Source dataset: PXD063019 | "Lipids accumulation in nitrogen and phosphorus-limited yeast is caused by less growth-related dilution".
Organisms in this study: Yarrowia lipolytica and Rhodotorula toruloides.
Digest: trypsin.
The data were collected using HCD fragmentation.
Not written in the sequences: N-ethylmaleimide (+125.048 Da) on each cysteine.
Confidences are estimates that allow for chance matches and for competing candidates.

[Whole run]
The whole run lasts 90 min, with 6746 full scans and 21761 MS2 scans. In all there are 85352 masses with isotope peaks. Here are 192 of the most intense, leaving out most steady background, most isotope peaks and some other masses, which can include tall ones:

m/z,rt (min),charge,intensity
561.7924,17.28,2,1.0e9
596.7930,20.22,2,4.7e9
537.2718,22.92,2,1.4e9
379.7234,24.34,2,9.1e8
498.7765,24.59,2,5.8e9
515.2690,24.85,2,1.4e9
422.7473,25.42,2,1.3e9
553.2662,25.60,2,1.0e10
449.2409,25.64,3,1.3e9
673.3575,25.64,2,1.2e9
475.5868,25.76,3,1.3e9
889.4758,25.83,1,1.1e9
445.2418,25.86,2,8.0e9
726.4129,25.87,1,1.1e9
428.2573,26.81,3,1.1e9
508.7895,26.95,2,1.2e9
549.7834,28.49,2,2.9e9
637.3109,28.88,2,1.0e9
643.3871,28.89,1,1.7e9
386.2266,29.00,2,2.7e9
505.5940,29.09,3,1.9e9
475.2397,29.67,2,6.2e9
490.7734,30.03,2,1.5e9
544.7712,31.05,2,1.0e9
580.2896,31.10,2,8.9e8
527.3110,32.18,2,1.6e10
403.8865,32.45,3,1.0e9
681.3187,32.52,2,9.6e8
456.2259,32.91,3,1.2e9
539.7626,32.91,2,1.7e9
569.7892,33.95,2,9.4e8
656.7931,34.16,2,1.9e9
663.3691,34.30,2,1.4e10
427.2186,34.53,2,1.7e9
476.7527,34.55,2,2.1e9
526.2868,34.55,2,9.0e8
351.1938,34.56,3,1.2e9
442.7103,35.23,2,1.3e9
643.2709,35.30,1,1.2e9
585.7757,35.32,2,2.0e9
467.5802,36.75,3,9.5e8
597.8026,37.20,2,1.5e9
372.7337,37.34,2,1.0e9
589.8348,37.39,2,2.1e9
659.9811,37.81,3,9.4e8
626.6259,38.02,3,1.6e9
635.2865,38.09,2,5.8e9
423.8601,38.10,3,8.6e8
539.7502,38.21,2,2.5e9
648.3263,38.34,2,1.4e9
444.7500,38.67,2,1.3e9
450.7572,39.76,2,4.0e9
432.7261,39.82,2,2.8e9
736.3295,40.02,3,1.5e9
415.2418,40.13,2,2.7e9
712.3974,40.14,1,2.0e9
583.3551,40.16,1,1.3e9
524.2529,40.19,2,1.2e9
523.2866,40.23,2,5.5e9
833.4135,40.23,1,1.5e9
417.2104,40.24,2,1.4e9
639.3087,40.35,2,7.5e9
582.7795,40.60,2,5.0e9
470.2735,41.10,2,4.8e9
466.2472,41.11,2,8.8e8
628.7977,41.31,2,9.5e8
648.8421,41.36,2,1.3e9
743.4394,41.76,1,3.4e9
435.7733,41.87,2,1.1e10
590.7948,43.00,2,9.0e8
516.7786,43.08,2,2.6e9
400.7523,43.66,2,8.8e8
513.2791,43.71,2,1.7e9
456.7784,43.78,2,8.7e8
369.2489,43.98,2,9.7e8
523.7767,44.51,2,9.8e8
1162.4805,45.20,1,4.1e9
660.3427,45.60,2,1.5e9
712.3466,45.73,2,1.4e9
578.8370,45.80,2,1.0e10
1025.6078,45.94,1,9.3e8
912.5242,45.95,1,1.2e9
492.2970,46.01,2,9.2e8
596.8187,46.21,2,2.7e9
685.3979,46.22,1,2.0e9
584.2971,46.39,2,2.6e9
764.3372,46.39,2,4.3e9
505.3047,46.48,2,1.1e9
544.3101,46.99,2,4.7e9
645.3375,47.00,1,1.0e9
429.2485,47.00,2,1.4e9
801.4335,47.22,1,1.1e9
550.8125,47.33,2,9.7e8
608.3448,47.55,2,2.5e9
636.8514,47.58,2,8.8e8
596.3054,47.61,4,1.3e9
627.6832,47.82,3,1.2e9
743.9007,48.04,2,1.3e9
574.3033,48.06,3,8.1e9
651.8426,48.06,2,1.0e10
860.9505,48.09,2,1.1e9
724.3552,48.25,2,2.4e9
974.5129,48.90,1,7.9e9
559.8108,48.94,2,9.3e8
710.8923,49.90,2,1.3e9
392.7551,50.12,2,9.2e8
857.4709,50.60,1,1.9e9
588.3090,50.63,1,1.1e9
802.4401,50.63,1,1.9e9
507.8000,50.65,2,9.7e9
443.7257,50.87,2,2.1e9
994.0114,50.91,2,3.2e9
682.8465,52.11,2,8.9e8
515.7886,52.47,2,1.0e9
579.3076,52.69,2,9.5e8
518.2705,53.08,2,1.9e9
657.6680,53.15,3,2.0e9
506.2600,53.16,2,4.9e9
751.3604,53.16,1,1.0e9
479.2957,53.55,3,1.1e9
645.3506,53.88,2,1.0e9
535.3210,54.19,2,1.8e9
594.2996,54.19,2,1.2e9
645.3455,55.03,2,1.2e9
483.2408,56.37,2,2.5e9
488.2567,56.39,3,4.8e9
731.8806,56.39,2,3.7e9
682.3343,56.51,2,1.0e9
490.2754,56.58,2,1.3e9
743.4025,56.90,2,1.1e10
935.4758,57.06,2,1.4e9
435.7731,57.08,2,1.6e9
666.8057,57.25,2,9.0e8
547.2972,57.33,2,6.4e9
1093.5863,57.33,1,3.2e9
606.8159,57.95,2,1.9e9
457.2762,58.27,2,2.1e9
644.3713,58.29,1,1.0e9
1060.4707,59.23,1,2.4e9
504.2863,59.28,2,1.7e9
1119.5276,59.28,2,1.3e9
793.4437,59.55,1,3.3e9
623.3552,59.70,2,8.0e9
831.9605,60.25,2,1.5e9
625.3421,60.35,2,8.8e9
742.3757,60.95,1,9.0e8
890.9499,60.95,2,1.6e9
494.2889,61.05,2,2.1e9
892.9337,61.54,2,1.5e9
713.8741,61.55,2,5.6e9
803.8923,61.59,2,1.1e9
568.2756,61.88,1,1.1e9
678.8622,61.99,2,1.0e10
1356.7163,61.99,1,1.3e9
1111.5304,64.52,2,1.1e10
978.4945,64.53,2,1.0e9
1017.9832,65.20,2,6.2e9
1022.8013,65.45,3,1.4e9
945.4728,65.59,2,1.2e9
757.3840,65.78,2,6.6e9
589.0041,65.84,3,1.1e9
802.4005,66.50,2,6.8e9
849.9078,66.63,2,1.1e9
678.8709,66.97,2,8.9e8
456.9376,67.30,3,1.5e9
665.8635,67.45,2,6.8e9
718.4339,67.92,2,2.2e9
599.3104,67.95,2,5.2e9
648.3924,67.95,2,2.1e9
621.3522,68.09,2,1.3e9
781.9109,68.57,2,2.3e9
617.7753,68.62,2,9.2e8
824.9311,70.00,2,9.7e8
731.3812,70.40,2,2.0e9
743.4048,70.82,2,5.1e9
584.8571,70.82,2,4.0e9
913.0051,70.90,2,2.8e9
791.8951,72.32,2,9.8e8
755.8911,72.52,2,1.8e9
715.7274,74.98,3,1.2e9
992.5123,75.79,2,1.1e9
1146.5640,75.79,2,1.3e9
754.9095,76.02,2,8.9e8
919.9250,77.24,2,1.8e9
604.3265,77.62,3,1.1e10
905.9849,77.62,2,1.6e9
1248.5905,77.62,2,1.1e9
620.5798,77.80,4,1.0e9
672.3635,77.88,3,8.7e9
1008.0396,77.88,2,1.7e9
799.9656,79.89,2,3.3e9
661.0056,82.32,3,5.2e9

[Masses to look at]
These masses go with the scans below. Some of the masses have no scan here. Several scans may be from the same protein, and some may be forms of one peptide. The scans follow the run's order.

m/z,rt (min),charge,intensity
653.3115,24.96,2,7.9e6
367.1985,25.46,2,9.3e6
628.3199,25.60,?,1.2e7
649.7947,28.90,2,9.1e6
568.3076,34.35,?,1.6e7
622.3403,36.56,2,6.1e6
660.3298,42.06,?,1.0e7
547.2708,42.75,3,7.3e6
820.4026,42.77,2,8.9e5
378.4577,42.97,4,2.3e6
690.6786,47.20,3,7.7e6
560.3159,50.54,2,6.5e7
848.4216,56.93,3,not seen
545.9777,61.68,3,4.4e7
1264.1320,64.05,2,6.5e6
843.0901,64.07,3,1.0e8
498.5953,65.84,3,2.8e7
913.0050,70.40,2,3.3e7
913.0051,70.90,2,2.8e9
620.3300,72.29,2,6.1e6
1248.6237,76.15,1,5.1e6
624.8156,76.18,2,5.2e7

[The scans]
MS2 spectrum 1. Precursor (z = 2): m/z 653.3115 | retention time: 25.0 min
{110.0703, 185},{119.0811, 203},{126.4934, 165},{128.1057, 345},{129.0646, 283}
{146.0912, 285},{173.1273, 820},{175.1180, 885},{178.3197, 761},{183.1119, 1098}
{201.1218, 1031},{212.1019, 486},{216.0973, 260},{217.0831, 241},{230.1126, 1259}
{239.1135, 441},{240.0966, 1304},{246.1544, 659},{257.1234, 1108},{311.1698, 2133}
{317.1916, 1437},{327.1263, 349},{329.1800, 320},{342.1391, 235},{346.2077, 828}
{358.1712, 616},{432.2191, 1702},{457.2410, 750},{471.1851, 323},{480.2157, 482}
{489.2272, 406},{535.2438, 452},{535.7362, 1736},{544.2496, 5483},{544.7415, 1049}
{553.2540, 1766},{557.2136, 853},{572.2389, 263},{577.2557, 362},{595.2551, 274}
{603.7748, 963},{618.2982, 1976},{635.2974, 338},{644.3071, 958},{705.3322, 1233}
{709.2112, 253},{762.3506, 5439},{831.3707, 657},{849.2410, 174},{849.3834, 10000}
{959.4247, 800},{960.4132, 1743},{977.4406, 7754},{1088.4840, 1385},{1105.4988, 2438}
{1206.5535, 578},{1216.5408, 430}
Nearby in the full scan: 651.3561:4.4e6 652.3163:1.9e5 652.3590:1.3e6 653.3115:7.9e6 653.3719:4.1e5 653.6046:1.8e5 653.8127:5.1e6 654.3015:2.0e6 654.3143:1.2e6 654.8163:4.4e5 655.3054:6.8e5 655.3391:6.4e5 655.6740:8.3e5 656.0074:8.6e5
Matched peaks:
y1 +R 175.12
y2 +A 246.15
y3 +A 317.19
y4 +D 432.22
y5 +W 618.30
y6 +S 705.33
y7 +G 762.35
y8 +S 849.38
y9 +Q 977.44
y9(2+) 489.23
y10 +Q 1105.50
y10(2+) 553.25
y11 +T 1206.55
y11(2+) 603.77
b2 +VT 201.12
b3 +Q 329.18
b4 +Q 457.24
y8-H2O 831.37
y9-H2O 959.42
y9-NH3 960.41
y9-H2O(2+) 480.22
y10-NH3 1088.48
y10-H2O(2+) 544.25
y10-NH3(2+) 544.74
y11-NH3(2+) 595.26
b2-H2O 183.11
b3-H2O 311.17
a2 173.13
p-H2O(2+) 644.31
internal TQ-H2O 212.10
internal QS 216.10
internal TQ 230.11
internal QQ 257.12
internal TQQ 358.17
Shortlist: {"VTQQSGSWDAAR": "99%"}
Protein: RHTO0S17e01354g1_1 (RHTO0S_17e01354g, A0A061BEC1)

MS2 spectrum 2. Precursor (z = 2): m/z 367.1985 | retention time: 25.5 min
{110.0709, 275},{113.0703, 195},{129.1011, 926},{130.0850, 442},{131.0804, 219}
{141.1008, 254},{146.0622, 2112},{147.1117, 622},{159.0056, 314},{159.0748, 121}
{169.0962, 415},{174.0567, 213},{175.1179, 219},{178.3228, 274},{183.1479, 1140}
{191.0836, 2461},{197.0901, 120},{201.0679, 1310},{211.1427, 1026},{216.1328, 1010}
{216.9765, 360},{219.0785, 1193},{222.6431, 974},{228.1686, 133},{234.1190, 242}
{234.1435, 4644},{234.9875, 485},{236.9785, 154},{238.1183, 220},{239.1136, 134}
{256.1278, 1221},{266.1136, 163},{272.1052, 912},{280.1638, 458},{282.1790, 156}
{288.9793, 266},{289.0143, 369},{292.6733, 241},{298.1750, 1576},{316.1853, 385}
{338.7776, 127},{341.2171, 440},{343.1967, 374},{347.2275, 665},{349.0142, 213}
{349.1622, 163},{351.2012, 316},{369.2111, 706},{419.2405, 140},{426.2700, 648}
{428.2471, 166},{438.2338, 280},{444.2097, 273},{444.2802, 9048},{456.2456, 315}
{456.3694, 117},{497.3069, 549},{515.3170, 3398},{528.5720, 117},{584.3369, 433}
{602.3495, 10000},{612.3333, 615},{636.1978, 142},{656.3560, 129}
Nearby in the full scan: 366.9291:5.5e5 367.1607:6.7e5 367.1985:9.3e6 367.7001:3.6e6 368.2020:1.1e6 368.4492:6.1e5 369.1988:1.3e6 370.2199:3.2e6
Matched peaks:
y1 +K 147.11
y2 +S 234.14
y3 +L 347.23
y4 +P 444.28
y4(2+) 222.64
y5 +A 515.32
y6 +S 602.35
b2 +MS 219.08
y1-H2O 129.10
y1-NH3 130.09
y2-H2O 216.13
y4-H2O 426.27
y5-H2O 497.31
y6-H2O 584.34
y6-H2O(2+) 292.67
b2-H2O 201.07
b3-H2O 272.11
a2 191.08
internal SA-CO 131.08
internal AP-CO 141.10
internal SA 159.07
internal AP 169.10
internal PL-CO 183.15
internal PL 211.14
internal SAP-H2O 238.12
internal SAP 256.13
internal PLS-H2O 280.16
internal APL 282.18
internal PLS 298.18
internal SAPL 369.21
Shortlist: {"MSAPLSK": "99%"}
Protein: Glycosyltransferase family 90 protein (Rt10032_c09g3965, A0A511KHV0)

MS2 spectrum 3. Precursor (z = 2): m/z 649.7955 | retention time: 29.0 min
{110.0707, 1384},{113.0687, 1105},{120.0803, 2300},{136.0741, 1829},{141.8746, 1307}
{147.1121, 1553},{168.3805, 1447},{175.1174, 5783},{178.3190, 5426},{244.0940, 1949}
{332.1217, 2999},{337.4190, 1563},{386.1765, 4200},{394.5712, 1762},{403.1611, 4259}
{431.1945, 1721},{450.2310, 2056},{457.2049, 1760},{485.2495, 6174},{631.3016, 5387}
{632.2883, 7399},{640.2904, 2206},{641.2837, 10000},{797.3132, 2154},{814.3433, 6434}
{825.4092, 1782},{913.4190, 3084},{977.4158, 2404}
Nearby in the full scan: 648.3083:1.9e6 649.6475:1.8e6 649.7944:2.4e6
Matched peaks:
y1 +R 175.12
y3 +YF 485.25
y7 913.42
y7(2+) 457.20
b4 386.18
b8 814.34
b9 +Y 977.42
b8-NH3 797.31
p-NH3(2+) 641.28
internal QD 244.09
imm(F) 120.08
imm(Y) 136.07
Shortlist: {"RGGDNAQDYFR": "65%"}
Protein: BY PROTMAP: gi|472585556|gb|EMS23107.1| GTP cyclohydrolase II [Rhodosporidium toruloides NP11] (FGENESH: predicted gene_14.48, A0A0K3CPL1), if the peptide is right

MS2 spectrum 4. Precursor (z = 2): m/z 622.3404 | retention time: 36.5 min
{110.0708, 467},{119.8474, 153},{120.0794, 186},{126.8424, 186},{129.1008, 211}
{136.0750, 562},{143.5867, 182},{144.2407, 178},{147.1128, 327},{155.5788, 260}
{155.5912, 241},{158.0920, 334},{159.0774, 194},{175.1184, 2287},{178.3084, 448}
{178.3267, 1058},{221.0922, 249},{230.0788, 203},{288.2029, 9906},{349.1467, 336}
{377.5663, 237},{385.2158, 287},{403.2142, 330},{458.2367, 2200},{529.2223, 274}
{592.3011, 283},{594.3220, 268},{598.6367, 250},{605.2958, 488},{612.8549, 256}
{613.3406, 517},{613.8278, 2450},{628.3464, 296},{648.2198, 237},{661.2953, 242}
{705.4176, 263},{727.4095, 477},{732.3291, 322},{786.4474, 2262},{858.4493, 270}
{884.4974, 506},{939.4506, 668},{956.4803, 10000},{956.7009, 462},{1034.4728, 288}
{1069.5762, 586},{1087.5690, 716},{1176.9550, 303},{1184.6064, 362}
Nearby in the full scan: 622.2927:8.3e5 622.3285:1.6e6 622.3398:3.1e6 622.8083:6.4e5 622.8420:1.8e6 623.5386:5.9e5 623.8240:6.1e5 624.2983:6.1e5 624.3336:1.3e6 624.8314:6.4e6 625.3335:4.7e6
Matched peaks:
y1 +R 175.12
y2 +L 288.20
y7 786.45
y10 +SVD 1087.57
b4 458.24
b6 +VA 628.35
b7 +V 727.41
b9 +ND 956.48
y1-NH3 158.09
y3-H2O 385.22
b9-NH3 939.45
p-H2O(2+) 613.34
p-NH3(2+) 613.83
internal ND 230.08
Shortlist: {"RSVDVAVNDLR": "95%"}
Protein: ABC efflux transporter (Rt10032_c12g4917, A0A511KKJ5)

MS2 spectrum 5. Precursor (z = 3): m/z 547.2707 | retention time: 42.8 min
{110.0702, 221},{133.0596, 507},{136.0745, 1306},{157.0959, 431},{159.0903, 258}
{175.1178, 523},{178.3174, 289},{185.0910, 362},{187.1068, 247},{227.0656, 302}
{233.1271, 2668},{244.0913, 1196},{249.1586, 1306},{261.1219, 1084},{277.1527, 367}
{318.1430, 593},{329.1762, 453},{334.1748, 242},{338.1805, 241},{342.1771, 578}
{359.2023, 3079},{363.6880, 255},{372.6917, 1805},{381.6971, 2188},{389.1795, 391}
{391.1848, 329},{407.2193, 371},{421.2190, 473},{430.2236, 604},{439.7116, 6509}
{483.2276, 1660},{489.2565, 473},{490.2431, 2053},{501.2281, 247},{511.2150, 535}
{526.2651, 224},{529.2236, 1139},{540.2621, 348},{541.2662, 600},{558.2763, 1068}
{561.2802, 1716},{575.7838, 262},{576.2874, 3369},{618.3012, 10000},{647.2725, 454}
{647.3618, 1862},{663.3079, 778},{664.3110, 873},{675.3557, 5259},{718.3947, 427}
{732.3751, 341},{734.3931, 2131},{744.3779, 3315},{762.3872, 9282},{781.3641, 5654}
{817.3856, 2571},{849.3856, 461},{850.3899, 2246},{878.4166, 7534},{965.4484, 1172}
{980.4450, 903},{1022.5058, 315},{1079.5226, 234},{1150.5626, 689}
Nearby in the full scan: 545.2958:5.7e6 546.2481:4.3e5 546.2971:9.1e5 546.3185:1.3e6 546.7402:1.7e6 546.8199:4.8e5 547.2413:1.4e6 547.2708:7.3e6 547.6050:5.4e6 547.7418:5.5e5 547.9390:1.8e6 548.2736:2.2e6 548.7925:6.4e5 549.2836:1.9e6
Matched peaks:
y1 +R 175.12
y3 +PS 359.20
y4 +M 490.24
y5 +A 561.28
y6 +G 618.30
y7 +Y 781.36
y7(2+) 391.18
y8 +P 878.42
y8(2+) 439.71
y9 +S 965.45
y9(2+) 483.23
b5 489.26
b6 +S 576.29
b7 +V 675.36
b7(2+) 338.18
b8 +S 762.39
b8(2+) 381.70
b9(2+) +P 430.22
b10 +Y 1022.51
b11 +G 1079.52
b11(2+) 540.26
b12 +A 1150.56
b12(2+) 575.78
y3-NH3 342.18
b6-H2O 558.28
b7-H2O(2+) 329.18
b8-H2O 744.38
b8-H2O(2+) 372.69
b9-H2O(2+) 421.22
a7 647.36
a8 734.39
p-H2O(3+) 541.27
internal SP-CO 157.10
internal SP 185.09
internal SV 187.11
internal PY-CO 233.13
internal PY 261.12
internal PYG 318.14
internal PYGA 389.18
imm(Y) 136.07
Shortlist: {"RFGAGSVSPYGAMPSR": "99%"}
Protein: Histone deacetylation protein Rxt3-domain containing protein (AAT19DRAFT_16766, A0A2T0A499)

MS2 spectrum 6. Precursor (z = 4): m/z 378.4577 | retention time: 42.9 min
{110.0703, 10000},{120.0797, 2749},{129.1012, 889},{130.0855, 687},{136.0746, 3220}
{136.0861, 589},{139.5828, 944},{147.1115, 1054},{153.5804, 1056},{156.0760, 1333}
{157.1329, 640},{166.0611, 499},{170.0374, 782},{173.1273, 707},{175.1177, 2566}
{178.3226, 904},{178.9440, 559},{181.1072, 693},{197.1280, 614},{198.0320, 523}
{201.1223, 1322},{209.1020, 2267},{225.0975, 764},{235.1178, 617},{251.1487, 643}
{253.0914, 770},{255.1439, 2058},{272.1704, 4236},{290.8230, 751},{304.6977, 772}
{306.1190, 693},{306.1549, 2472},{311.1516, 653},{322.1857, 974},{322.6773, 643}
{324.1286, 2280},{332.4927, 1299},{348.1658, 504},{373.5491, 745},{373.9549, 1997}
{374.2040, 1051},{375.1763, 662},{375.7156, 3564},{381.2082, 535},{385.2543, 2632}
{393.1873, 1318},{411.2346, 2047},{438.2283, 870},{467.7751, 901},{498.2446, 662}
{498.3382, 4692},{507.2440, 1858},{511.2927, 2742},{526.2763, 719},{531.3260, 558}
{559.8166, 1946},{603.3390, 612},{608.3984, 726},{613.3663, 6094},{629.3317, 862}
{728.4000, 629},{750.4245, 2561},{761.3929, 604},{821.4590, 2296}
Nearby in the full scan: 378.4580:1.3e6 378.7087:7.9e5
Matched peaks:
y1 +R 175.12
y2 +P 272.17
y3 +L 385.25
y4 +L 498.34
y5 +D 613.37
y6 +H 750.42
y6(2+) 375.72
y7 +A 821.46
y7(2+) 411.23
y8(2+) +L 467.78
y9(2+) +S 511.29
y10(2+) +P 559.82
y10(3+) 373.55
y11(2+) +S 603.34
b3 +PAH 306.15
b3(2+) 153.58
b4 +S 393.19
b8 761.39
b10(2+) +HD 507.24
y2-NH3 255.14
b4-H2O 375.18
b10-H2O(2+) 498.24
p-H2O(4+) 373.95
p-NH3(4+) 374.20
internal SL-CO 173.13
internal AH-CO 181.11
internal SL 201.12
internal AH 209.10
internal HS 225.10
internal HD 253.09
internal LAH 322.19
internal AHD 324.13
imm(H) 110.07
Shortlist: {"PAHSPSLAHDLLPR": "99%"}
Protein: Amino-acid acetyltransferase, mitochondrial (FGENESH: predicted gene_8.498, A0A0K3CJG3)

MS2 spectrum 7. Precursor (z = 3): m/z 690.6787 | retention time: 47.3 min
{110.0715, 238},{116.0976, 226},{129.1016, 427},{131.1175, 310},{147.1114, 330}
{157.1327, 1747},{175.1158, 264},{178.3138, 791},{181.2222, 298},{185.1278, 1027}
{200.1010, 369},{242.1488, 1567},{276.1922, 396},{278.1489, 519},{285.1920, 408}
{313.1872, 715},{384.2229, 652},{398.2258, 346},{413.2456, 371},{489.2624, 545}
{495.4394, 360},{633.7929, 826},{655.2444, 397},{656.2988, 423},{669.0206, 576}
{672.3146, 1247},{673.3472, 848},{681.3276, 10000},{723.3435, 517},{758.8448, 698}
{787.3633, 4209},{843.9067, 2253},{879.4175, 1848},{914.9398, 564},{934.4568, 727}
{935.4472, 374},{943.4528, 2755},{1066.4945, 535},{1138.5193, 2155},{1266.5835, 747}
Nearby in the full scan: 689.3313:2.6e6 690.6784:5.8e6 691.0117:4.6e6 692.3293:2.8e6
Matched peaks:
y1 +K 147.11
y5 489.26
y7 +PS 673.35
y9 +DF 935.45
y14(2+) 723.34
y15(2+) +A 758.84
y16(2+) +G 787.36
y17(2+) +I 843.91
y18(2+) +A 879.42
y19(2+) +A 914.94
y20(2+) +G 943.45
b2 +AL 185.13
b3 +G 242.15
b4 +A 313.19
b5 +A 384.22
y1-H2O 129.10
y20-H2O(2+) 934.46
a2 157.13
a4 285.19
internal GAA 200.10
imm(H) 110.07
Shortlist: {"ALGAAIGATQGSHDFPSPSSAK": "99%"}
Protein: Thiamine pyrophosphate enzyme, N-terminal TPP binding domain-domain containing protein (AAT19DRAFT_10782, A0A2S9ZXY3)

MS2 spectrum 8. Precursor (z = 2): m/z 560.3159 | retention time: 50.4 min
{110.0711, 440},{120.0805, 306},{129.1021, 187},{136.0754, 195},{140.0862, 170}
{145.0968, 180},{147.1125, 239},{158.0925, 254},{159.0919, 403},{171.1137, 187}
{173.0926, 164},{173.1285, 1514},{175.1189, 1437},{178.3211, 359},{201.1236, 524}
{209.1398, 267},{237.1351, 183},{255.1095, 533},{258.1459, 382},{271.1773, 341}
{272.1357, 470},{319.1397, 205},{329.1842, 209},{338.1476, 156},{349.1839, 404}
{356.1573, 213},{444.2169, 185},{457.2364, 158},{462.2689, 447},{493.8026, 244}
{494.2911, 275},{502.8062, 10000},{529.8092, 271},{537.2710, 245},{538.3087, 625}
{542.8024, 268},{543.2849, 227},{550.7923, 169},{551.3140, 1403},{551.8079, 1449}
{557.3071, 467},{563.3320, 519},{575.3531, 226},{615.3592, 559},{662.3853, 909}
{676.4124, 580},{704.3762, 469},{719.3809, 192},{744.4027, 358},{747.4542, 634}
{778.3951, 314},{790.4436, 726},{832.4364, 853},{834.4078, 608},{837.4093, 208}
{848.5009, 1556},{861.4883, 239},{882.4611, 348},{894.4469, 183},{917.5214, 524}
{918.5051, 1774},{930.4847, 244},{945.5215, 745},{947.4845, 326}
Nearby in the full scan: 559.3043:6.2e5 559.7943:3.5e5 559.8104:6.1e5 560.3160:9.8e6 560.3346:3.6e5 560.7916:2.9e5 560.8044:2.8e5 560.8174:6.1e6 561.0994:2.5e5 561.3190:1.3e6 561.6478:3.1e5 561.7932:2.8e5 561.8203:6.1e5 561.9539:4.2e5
Matched peaks:
y1 +R 175.12
y4 +FQI 563.33
y5 +L 676.41
y6 +A 747.45
y7 +T 848.50
y8(2+) +R 502.81
b2 +DR 272.14
b4 +TA 444.22
b5 +L 557.31
b6 +F 704.38
b7 +Q 832.44
b8 +I 945.52
y1-NH3 158.09
y2-NH3 271.18
y8-H2O(2+) 493.80
y8-NH3(2+) 494.29
b2-NH3 255.11
b3-NH3 356.16
a8 917.52
p-H2O(2+) 551.31
p-NH3(2+) 551.81
internal TA-CO 145.10
internal TA 173.09
imm(F) 120.08
Shortlist: {"DRTALFQIR": "99%"}
Protein: Chalcone-flavanone isomerase-domain containing protein (FGENESH: predicted gene_9.221, A0A0K3CH23)
Likely also present: SLGAQSLLSSR (2+), giving b2 201.12, b3 258.15, b4 329.18, y3 349.18, y4 462.27, y5 575.35, y6 662.39, y7 790.44, y9 918.51

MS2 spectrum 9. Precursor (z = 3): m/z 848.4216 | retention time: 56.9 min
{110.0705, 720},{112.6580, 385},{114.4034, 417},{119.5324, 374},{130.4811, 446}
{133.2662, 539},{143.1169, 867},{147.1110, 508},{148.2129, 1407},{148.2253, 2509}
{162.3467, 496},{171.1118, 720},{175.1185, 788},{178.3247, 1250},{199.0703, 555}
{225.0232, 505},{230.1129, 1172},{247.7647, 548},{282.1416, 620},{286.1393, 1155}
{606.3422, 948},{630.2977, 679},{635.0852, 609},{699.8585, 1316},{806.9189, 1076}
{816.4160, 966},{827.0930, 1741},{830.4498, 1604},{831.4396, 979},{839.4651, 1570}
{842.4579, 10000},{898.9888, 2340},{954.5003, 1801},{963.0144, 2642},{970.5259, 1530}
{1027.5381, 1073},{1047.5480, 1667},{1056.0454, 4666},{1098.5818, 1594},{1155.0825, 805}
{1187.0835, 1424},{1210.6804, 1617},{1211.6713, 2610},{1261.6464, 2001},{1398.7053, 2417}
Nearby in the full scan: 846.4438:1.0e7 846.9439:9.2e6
Matched peaks:
y1 +R 175.12
y8 842.46
y9 +Q 970.53
y10 +Q 1098.58
y11 +Y 1261.65
y12 +H 1398.71
y12(2+) 699.86
y14(2+) +TI 806.92
y16(2+) +LA 898.99
y17(2+) +Q 963.01
y18(2+) +E 1027.54
y19(2+) +G 1056.05
y21(2+) +DM[Oxidation] 1187.08
b2 +VA 171.11
b3 +D 286.14
y17-NH3(2+) 954.50
y19-NH3(2+) 1047.55
y21-CH4SO(2+) 1155.08
a2 143.12
p-CH4SO(3+) 827.09
imm(H) 110.07
Shortlist: {"VADM[Oxidation]GEQLATIHYQQPEAVASIR": "99%"}
Protein: Dolichyl-diphosphooligosaccharide--protein glycosyltransferase subunit 1 (FGENESH: predicted gene_3.69, A0A0K3CAT3)

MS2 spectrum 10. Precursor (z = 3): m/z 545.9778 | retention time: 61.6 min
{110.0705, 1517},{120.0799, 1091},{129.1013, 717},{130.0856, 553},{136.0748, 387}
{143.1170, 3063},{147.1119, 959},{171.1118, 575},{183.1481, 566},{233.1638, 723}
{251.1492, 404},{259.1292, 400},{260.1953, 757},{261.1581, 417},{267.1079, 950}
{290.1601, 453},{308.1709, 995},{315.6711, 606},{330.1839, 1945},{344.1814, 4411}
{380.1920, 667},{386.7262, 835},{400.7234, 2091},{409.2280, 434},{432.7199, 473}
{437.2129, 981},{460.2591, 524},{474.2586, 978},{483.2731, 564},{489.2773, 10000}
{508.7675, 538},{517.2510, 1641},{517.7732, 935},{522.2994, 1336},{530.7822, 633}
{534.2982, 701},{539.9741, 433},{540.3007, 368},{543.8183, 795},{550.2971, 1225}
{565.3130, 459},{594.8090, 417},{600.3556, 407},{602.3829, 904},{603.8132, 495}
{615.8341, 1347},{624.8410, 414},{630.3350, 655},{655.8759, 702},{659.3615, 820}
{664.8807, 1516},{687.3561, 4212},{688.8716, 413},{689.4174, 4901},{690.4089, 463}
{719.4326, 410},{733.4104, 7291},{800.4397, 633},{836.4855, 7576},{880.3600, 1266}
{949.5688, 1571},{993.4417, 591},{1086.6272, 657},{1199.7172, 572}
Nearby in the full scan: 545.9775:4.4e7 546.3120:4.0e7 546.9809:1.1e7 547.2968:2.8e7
Matched peaks:
y1 +K 147.11
y2 +I 260.20
y5 +LTQ 602.38
y6 +S 689.42
y7 +F 836.49
y8 +I 949.57
y9 +H 1086.63
y9(2+) 543.82
y10 +I 1199.72
y10(2+) 600.36
y11(2+) +E 664.88
y12(2+) +H 733.41
y12(3+) 489.28
b2 +AV 171.11
b3 +H 308.17
b4 +E 437.21
b5 +I 550.30
b6 +H 687.36
b6(2+) 344.18
b7 +I 800.44
b7(2+) 400.72
b8(2+) +F 474.26
b9(2+) +S 517.77
b11(2+) +LT 624.84
b12(2+) +Q 688.87
y1-H2O 129.10
y1-NH3 130.09
y11-H2O(2+) 655.88
b3-H2O 290.16
b9-H2O(2+) 508.77
b10-H2O(2+) 565.31
b11-H2O(2+) 615.83
a2 143.12
a5 522.30
a6 659.36
p-H2O(3+) 539.97
p-NH3(3+) 540.30
internal IF-CO 233.16
internal IH 251.15
internal IF 261.16
internal HE 267.11
internal HEI 380.19
internal HEIH 517.25
imm(H) 110.07
imm(F) 120.08
Shortlist: {"AVHEIHIFSLTQIK": "99%"}
Protein: BY PROTMAP: gi|342319693|gb|EGU11640.1| Zinc transporter 1 [Rhodotorula glutinis ATCC 204091] (FGENESH: predicted gene_29.3, A0A0K3CRL3)

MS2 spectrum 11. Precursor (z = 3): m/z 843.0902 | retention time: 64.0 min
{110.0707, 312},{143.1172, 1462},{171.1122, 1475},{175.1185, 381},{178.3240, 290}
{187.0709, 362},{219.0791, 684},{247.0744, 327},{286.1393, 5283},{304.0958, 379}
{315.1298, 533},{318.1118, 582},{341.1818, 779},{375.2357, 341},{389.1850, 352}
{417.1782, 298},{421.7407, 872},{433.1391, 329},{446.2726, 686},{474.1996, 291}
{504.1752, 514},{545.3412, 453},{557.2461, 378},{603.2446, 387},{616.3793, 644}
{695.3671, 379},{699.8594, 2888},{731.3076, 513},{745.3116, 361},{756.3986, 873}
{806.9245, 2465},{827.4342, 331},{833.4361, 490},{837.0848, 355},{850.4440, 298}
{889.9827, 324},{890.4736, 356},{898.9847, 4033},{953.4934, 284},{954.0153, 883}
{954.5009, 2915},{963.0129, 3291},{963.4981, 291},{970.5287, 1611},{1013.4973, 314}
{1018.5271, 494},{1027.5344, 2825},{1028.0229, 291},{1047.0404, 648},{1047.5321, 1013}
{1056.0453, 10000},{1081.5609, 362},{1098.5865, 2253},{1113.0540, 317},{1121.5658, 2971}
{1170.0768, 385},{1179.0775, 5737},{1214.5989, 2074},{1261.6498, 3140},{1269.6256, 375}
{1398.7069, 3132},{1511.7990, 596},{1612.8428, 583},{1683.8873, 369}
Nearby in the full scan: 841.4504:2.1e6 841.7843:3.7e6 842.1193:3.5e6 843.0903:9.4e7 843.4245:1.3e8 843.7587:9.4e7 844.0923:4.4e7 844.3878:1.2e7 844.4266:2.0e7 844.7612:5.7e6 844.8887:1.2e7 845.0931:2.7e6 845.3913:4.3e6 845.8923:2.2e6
Relative to scan 9, the neutral mass is about 15.99 Da lighter. The peaks in common include that scan's y11, y12, y12(2+), y14(2+), y16(2+), y17(2+), y18(2+) and y19(2+). Shifted by that mass, divided by the ion's charge: scan 9's y21(2+) to 1179.08.
Matched peaks:
y1 +R 175.12
y3 +SI 375.24
y4 +A 446.27
y5 +V 545.34
y6 +A 616.38
y8(2+) +PE 421.74
y9 +Q 970.53
y10 +Q 1098.59
y11 +Y 1261.65
y12 +H 1398.71
y12(2+) 699.86
y13 +I 1511.80
y13(2+) 756.40
y14 +T 1612.84
y14(2+) 806.92
y15 +A 1683.89
y16(2+) +L 898.98
y17(2+) +Q 963.01
y18(2+) +E 1027.53
y19(2+) +G 1056.05
y20(2+) +M 1121.57
y21(2+) +D 1179.08
y22(2+) +A 1214.60
b2 +VA 171.11
b3 +D 286.14
b4 +M 417.18
b5 +G 474.20
b6 +E 603.24
b7 +Q 731.31
y9-NH3 953.49
y10-NH3 1081.56
y15-H2O(2+) 833.44
y16-H2O(2+) 889.98
y16-NH3(2+) 890.47
y17-H2O(2+) 954.02
y17-NH3(2+) 954.50
y18-H2O(2+) 1018.53
y19-H2O(2+) 1047.04
y19-NH3(2+) 1047.53
y20-NH3(2+) 1113.05
y21-H2O(2+) 1170.08
a2 143.12
a4 389.19
p-H2O(3+) 837.08
internal AD 187.07
internal DM-CO 219.08
internal DM 247.07
internal DMG 304.10
internal GEQ 315.13
internal ADM 318.11
internal DMGE 433.14
internal HYQQ 557.25
imm(H) 110.07
Shortlist: {"VADMGEQLATIHYQQPEAVASIR": "99%"}
Protein: Dolichyl-diphosphooligosaccharide--protein glycosyltransferase subunit 1 (FGENESH: predicted gene_3.69, A0A0K3CAT3)

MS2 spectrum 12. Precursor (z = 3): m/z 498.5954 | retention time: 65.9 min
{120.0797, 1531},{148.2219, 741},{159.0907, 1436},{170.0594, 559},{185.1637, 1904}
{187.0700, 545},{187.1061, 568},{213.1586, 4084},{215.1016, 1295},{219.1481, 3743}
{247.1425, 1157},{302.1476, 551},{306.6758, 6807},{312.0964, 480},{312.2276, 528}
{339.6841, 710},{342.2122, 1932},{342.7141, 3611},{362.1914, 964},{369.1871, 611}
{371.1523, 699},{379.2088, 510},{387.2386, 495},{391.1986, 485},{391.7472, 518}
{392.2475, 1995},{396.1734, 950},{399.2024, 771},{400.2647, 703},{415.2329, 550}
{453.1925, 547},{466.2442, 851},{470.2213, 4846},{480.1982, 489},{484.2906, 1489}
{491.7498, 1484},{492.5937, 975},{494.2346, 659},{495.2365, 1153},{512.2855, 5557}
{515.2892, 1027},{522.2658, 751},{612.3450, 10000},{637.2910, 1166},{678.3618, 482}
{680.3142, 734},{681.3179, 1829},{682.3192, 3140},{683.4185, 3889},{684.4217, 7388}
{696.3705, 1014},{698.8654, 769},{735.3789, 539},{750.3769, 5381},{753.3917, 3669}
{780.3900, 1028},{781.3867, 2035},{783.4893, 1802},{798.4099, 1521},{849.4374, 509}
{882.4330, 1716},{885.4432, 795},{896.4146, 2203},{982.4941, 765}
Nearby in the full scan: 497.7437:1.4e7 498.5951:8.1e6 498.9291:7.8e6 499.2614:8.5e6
Matched peaks:
y3 +RPK 400.26
y4 +D 515.29
y5 +P 612.35
y5(2+) 306.68
y7 +GE 798.41
y8 +S 885.44
y9 +P 982.49
y9(2+) 491.75
y13(2+) 698.87
y13(3+) 466.24
b4 399.20
b5 +I 512.29
b7 +PS 696.37
b8 +G 753.39
b9 +E 882.43
y6-H2O(2+) 362.19
y7-NH3 781.39
y7-NH3(2+) 391.20
b7-H2O 678.36
b8-H2O 735.38
a5 484.29
p-H2O(3+) 492.59
internal PFG 302.15
internal PDR 369.19
internal PSGE 371.15
internal PFGI 415.23
imm(F) 120.08
Shortlist: {"PPFGIPSGEPDRPK": "99%"}
Protein: Chalcone-flavanone isomerase-domain containing protein (FGENESH: predicted gene_9.221, A0A0K3CH23)

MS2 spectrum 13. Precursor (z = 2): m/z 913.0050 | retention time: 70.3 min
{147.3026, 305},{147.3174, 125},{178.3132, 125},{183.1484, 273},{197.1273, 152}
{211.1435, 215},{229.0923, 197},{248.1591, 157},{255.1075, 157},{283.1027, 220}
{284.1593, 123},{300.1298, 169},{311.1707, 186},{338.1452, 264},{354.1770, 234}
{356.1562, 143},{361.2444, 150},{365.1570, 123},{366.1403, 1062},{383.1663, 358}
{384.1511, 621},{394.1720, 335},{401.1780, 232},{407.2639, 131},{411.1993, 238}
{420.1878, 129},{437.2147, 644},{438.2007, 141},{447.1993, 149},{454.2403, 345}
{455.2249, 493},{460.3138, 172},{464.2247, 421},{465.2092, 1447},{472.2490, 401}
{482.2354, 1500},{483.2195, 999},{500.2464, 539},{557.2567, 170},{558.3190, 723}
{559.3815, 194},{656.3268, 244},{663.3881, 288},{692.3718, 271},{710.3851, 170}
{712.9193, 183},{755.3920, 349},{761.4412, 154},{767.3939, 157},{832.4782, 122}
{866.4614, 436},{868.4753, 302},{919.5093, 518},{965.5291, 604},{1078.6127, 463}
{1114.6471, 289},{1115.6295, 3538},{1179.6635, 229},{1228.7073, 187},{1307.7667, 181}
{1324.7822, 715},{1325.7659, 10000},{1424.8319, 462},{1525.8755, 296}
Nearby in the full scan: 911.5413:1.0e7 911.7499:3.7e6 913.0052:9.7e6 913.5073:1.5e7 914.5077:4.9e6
Matched peaks:
y2 +TK 248.16
y3 +I 361.24
y4 +V 460.31
y5 +V 559.38
y7 +SN[Deamidated] 761.44
y8 +A 832.48
y9 +S 919.51
y11 +PV 1115.63
y11(2+) 558.32
y12 +I 1228.71
y13 +P 1325.77
y13(2+) 663.39
y14 +V 1424.83
y14(2+) 712.92
y15 +T 1525.88
b3 +GNG 229.09
b4 +A 300.13
b5 +T 401.18
b6 +V 500.25
b8 +PI 710.39
y13-H2O 1307.77
b4-NH3 283.10
b5-H2O 383.17
b5-NH3 384.15
b6-H2O 482.24
b6-NH3 483.22
b8-H2O 692.37
a6 472.25
internal PI-CO 183.15
internal VP 197.13
internal PI 211.14
internal PVS 284.16
internal VPIP 407.26
internal PVSASN[Deamidated] 557.26
Shortlist: {"GNGATVPIPVSASN[Deamidated]VVITK": "95%"}
Protein: Glycosyltransferase family 90 protein (Rt10032_c09g3965, A0A511KHV0)

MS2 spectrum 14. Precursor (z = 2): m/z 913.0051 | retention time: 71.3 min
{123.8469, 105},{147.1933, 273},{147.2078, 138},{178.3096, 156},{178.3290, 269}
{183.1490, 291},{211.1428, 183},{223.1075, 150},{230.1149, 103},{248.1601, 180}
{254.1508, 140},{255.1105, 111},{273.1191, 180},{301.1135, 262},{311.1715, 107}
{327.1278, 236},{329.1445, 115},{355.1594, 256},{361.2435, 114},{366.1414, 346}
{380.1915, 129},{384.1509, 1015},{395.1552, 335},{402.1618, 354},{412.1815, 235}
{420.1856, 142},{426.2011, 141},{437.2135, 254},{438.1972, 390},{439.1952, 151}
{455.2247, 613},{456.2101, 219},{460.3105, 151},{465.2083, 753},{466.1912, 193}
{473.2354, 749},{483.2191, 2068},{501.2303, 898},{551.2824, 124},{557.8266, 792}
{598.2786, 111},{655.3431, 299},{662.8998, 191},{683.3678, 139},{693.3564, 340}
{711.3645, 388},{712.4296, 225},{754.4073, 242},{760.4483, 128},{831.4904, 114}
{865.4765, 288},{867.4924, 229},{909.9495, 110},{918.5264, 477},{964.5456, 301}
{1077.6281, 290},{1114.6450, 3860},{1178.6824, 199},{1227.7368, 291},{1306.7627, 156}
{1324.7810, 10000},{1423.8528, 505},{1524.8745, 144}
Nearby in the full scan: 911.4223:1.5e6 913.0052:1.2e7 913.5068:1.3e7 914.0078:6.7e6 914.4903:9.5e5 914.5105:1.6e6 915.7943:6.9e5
The same precursor as scan 13. A modification may sit on another residue here, which would move the fragments between the two sites. Shared peaks include that scan's y2, y3 and y4.
Matched peaks:
y2 +TK 248.16
y3 +I 361.24
y4 +V 460.31
y7 +SNV 760.45
y8 +A 831.49
y9 +S 918.53
y11 +PV 1114.65
y11(2+) 557.83
y12 +I 1227.74
y13 +P 1324.78
y13(2+) 662.90
y14 +V 1423.85
y14(2+) 712.43
b4 301.11
b5 +T 402.16
b6 +V 501.23
b7 +P 598.28
b8 +I 711.36
y13-H2O 1306.76
b5-H2O 384.15
b6-H2O 483.22
b8-H2O 693.36
a4 273.12
a6 473.24
a8 683.37
internal PI-CO 183.15
internal PI 211.14
internal GAT 230.11
Shortlist: {"GN[Deamidated]GATVPIPVSASNVVITK": "95%"}
Protein: Glycosyltransferase family 90 protein (Rt10032_c09g3965, A0A511KHV0)

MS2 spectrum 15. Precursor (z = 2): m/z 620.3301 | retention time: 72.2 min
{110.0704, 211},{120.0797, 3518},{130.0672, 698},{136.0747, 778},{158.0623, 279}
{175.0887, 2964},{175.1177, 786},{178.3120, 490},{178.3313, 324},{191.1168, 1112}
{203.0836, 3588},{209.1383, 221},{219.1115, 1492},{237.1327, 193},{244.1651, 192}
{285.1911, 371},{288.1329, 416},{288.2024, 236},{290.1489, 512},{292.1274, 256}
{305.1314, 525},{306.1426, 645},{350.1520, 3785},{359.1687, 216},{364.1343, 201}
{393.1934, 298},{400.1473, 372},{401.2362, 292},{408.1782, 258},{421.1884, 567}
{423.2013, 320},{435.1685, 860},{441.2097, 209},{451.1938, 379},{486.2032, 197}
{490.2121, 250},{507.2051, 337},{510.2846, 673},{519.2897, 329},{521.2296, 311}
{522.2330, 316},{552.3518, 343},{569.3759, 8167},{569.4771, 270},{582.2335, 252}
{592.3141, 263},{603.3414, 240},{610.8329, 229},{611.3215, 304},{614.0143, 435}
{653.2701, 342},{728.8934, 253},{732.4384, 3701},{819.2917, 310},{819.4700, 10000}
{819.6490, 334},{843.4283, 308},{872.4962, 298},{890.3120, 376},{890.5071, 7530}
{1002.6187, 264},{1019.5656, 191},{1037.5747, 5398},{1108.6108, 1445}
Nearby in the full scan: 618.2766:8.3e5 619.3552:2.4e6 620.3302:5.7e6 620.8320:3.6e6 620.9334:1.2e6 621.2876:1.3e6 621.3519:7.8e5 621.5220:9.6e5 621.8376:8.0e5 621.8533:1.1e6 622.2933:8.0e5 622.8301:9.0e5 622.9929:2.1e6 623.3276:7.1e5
Matched peaks:
y1 +R 175.12
y2 +L 288.20
y5 +PAL 569.38
y5(2+) 285.19
y6 +Y 732.44
y7 +S 819.47
y8 +A 890.51
y9 +F 1037.57
y9(2+) 519.29
y10 +A 1108.61
b2 +MA 203.08
b3 +F 350.15
b4 +A 421.19
y5-NH3 552.35
y7-H2O(2+) 401.24
y8-H2O 872.50
y9-H2O 1019.57
y9-H2O(2+) 510.28
b5-H2O 490.21
b6-H2O 653.27
a2 175.09
a4 393.19
p-H2O(2+) 611.32
internal AF-CO 191.12
internal AF 219.11
internal FAS-H2O 288.13
internal AFA 290.15
internal FAS 306.14
imm(F) 120.08
imm(Y) 136.07
Shortlist: {"MAFASYPALLR": "99%"}
Protein: Thiamine pyrophosphate enzyme, N-terminal TPP binding domain-domain containing protein (AAT19DRAFT_10782, A0A2S9ZXY3)

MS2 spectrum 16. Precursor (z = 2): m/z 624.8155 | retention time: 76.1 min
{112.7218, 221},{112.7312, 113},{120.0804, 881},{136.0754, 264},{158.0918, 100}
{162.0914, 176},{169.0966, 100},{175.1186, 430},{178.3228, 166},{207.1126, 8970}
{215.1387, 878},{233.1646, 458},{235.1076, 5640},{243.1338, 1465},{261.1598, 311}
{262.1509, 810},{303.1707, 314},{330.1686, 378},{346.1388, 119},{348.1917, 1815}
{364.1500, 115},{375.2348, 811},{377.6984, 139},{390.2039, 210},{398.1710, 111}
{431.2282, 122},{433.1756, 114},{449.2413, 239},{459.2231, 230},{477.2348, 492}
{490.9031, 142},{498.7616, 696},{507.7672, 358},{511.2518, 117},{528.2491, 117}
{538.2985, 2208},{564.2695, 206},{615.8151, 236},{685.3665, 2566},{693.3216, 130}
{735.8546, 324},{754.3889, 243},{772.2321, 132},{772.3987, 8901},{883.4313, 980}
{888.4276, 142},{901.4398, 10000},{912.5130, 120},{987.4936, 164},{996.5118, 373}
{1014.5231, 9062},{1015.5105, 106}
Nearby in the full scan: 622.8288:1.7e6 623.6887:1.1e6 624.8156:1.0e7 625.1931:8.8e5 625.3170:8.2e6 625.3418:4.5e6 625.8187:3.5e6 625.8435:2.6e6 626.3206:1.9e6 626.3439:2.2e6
Matched peaks:
y1 +R 175.12
y2 +S 262.15
y3 +L 375.23
y4 +Y 538.30
y5 +F 685.37
y6 +S 772.40
y7 +E 901.44
y8 +L 1014.52
y8(2+) 507.77
b2 +SF 235.11
b3 +L 348.19
b4 +E 477.23
b5 +S 564.27
y1-NH3 158.09
y6-H2O 754.39
y6-H2O(2+) 377.70
y7-H2O 883.43
y8-H2O 996.51
y8-H2O(2+) 498.76
b4-H2O 459.22
b6-H2O 693.32
a2 207.11
a4 449.24
p-H2O(2+) 615.82
internal LE-CO 215.14
internal FL-CO 233.16
internal LE 243.13
internal FL 261.16
internal LES 330.17
internal ESF-H2O 346.14
internal ESF 364.15
internal FLE 390.20
internal SFY 398.17
internal SFYL 511.25
imm(F) 120.08
imm(Y) 136.08
Shortlist: {"SFLESFYLSR": "99%"}
Protein: RHTO0S17e01354g1_1 (RHTO0S_17e01354g, A0A061BEC1)

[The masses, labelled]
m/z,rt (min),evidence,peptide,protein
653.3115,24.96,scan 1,VTQQSGSWDAAR,RHTO0S17e01354g1_1 (A0A061BEC1)
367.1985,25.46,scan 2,MSAPLSK,Glycosyltransferase family 90 protein (A0A511KHV0)
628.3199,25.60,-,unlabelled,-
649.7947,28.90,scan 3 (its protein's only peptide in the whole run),RGGDNAQDYFR (uncertain),"BY PROTMAP: gi|472585556|gb|EMS23107.1| GTP cyclohydrolase II [Rhodosporidium toruloides NP11] (A0A0K3CPL1), if the peptide is right (rests on one peptide)"
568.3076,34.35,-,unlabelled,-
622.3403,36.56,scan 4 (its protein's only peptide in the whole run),RSVDVAVNDLR,ABC efflux transporter (A0A511KKJ5) (rests on one peptide)
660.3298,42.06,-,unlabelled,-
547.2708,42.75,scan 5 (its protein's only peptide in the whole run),RFGAGSVSPYGAMPSR,Histone deacetylation protein Rxt3-domain containing protein (A0A2T0A499) (rests on one peptide)
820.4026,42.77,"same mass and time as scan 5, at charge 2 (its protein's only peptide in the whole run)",RFGAGSVSPYGAMPSR,Histone deacetylation protein Rxt3-domain containing protein (A0A2T0A499) (rests on one peptide)
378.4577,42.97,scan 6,PAHSPSLAHDLLPR,"Amino-acid acetyltransferase, mitochondrial (A0A0K3CJG3)"
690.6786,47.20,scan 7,ALGAAIGATQGSHDFPSPSSAK,"Thiamine pyrophosphate enzyme, N-terminal TPP binding domain-domain containing protein (A0A2S9ZXY3)"
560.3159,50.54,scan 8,DRTALFQIR,Chalcone-flavanone isomerase-domain containing protein (A0A0K3CH23)
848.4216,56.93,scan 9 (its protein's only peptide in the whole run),VADM[Oxidation]GEQLATIHYQQPEAVASIR,Dolichyl-diphosphooligosaccharide--protein glycosyltransferase subunit 1 (A0A0K3CAT3) (rests on one peptide)
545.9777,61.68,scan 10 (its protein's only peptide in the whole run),AVHEIHIFSLTQIK,BY PROTMAP: gi|342319693|gb|EGU11640.1| Zinc transporter 1 [Rhodotorula glutinis ATCC 204091] (A0A0K3CRL3) (rests on one peptide)
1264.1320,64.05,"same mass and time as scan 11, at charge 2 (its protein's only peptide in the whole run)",VADMGEQLATIHYQQPEAVASIR,Dolichyl-diphosphooligosaccharide--protein glycosyltransferase subunit 1 (A0A0K3CAT3) (rests on one peptide)
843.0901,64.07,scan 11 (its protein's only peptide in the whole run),VADMGEQLATIHYQQPEAVASIR,Dolichyl-diphosphooligosaccharide--protein glycosyltransferase subunit 1 (A0A0K3CAT3) (rests on one peptide)
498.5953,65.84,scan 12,PPFGIPSGEPDRPK,Chalcone-flavanone isomerase-domain containing protein (A0A0K3CH23)
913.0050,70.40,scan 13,GNGATVPIPVSASN[Deamidated]VVITK,Glycosyltransferase family 90 protein (A0A511KHV0)
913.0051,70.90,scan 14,GN[Deamidated]GATVPIPVSASNVVITK,Glycosyltransferase family 90 protein (A0A511KHV0)
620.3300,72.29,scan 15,MAFASYPALLR,"Thiamine pyrophosphate enzyme, N-terminal TPP binding domain-domain containing protein (A0A2S9ZXY3)"
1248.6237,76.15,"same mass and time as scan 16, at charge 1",SFLESFYLSR,RHTO0S17e01354g1_1 (A0A061BEC1)
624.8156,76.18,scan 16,SFLESFYLSR,RHTO0S17e01354g1_1 (A0A061BEC1)

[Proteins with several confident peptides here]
- Scans 1 and 16: 2 peptides of RHTO0S17e01354g1_1 (RHTO0S_17e01354g, A0A061BEC1). These scans cover residues 11-22 and 111-120 of its 130 residues.
- Scans 2, 13 and 14: 2 peptides of Glycosyltransferase family 90 protein (Rt10032_c09g3965, A0A511KHV0). These scans cover residues 27-33 and 86-104 of its 772 residues.
- Scans 7 and 15: 2 peptides of Thiamine pyrophosphate enzyme, N-terminal TPP binding domain-domain containing protein (AAT19DRAFT_10782, A0A2S9ZXY3). These scans cover residues 327-337 and 454-475 of its 603 residues.
- Scans 8 and 12: 2 peptides of Chalcone-flavanone isomerase-domain containing protein (FGENESH: predicted gene_9.221, A0A0K3CH23). These scans cover residues 154-167 and 255-263 of its 322 residues.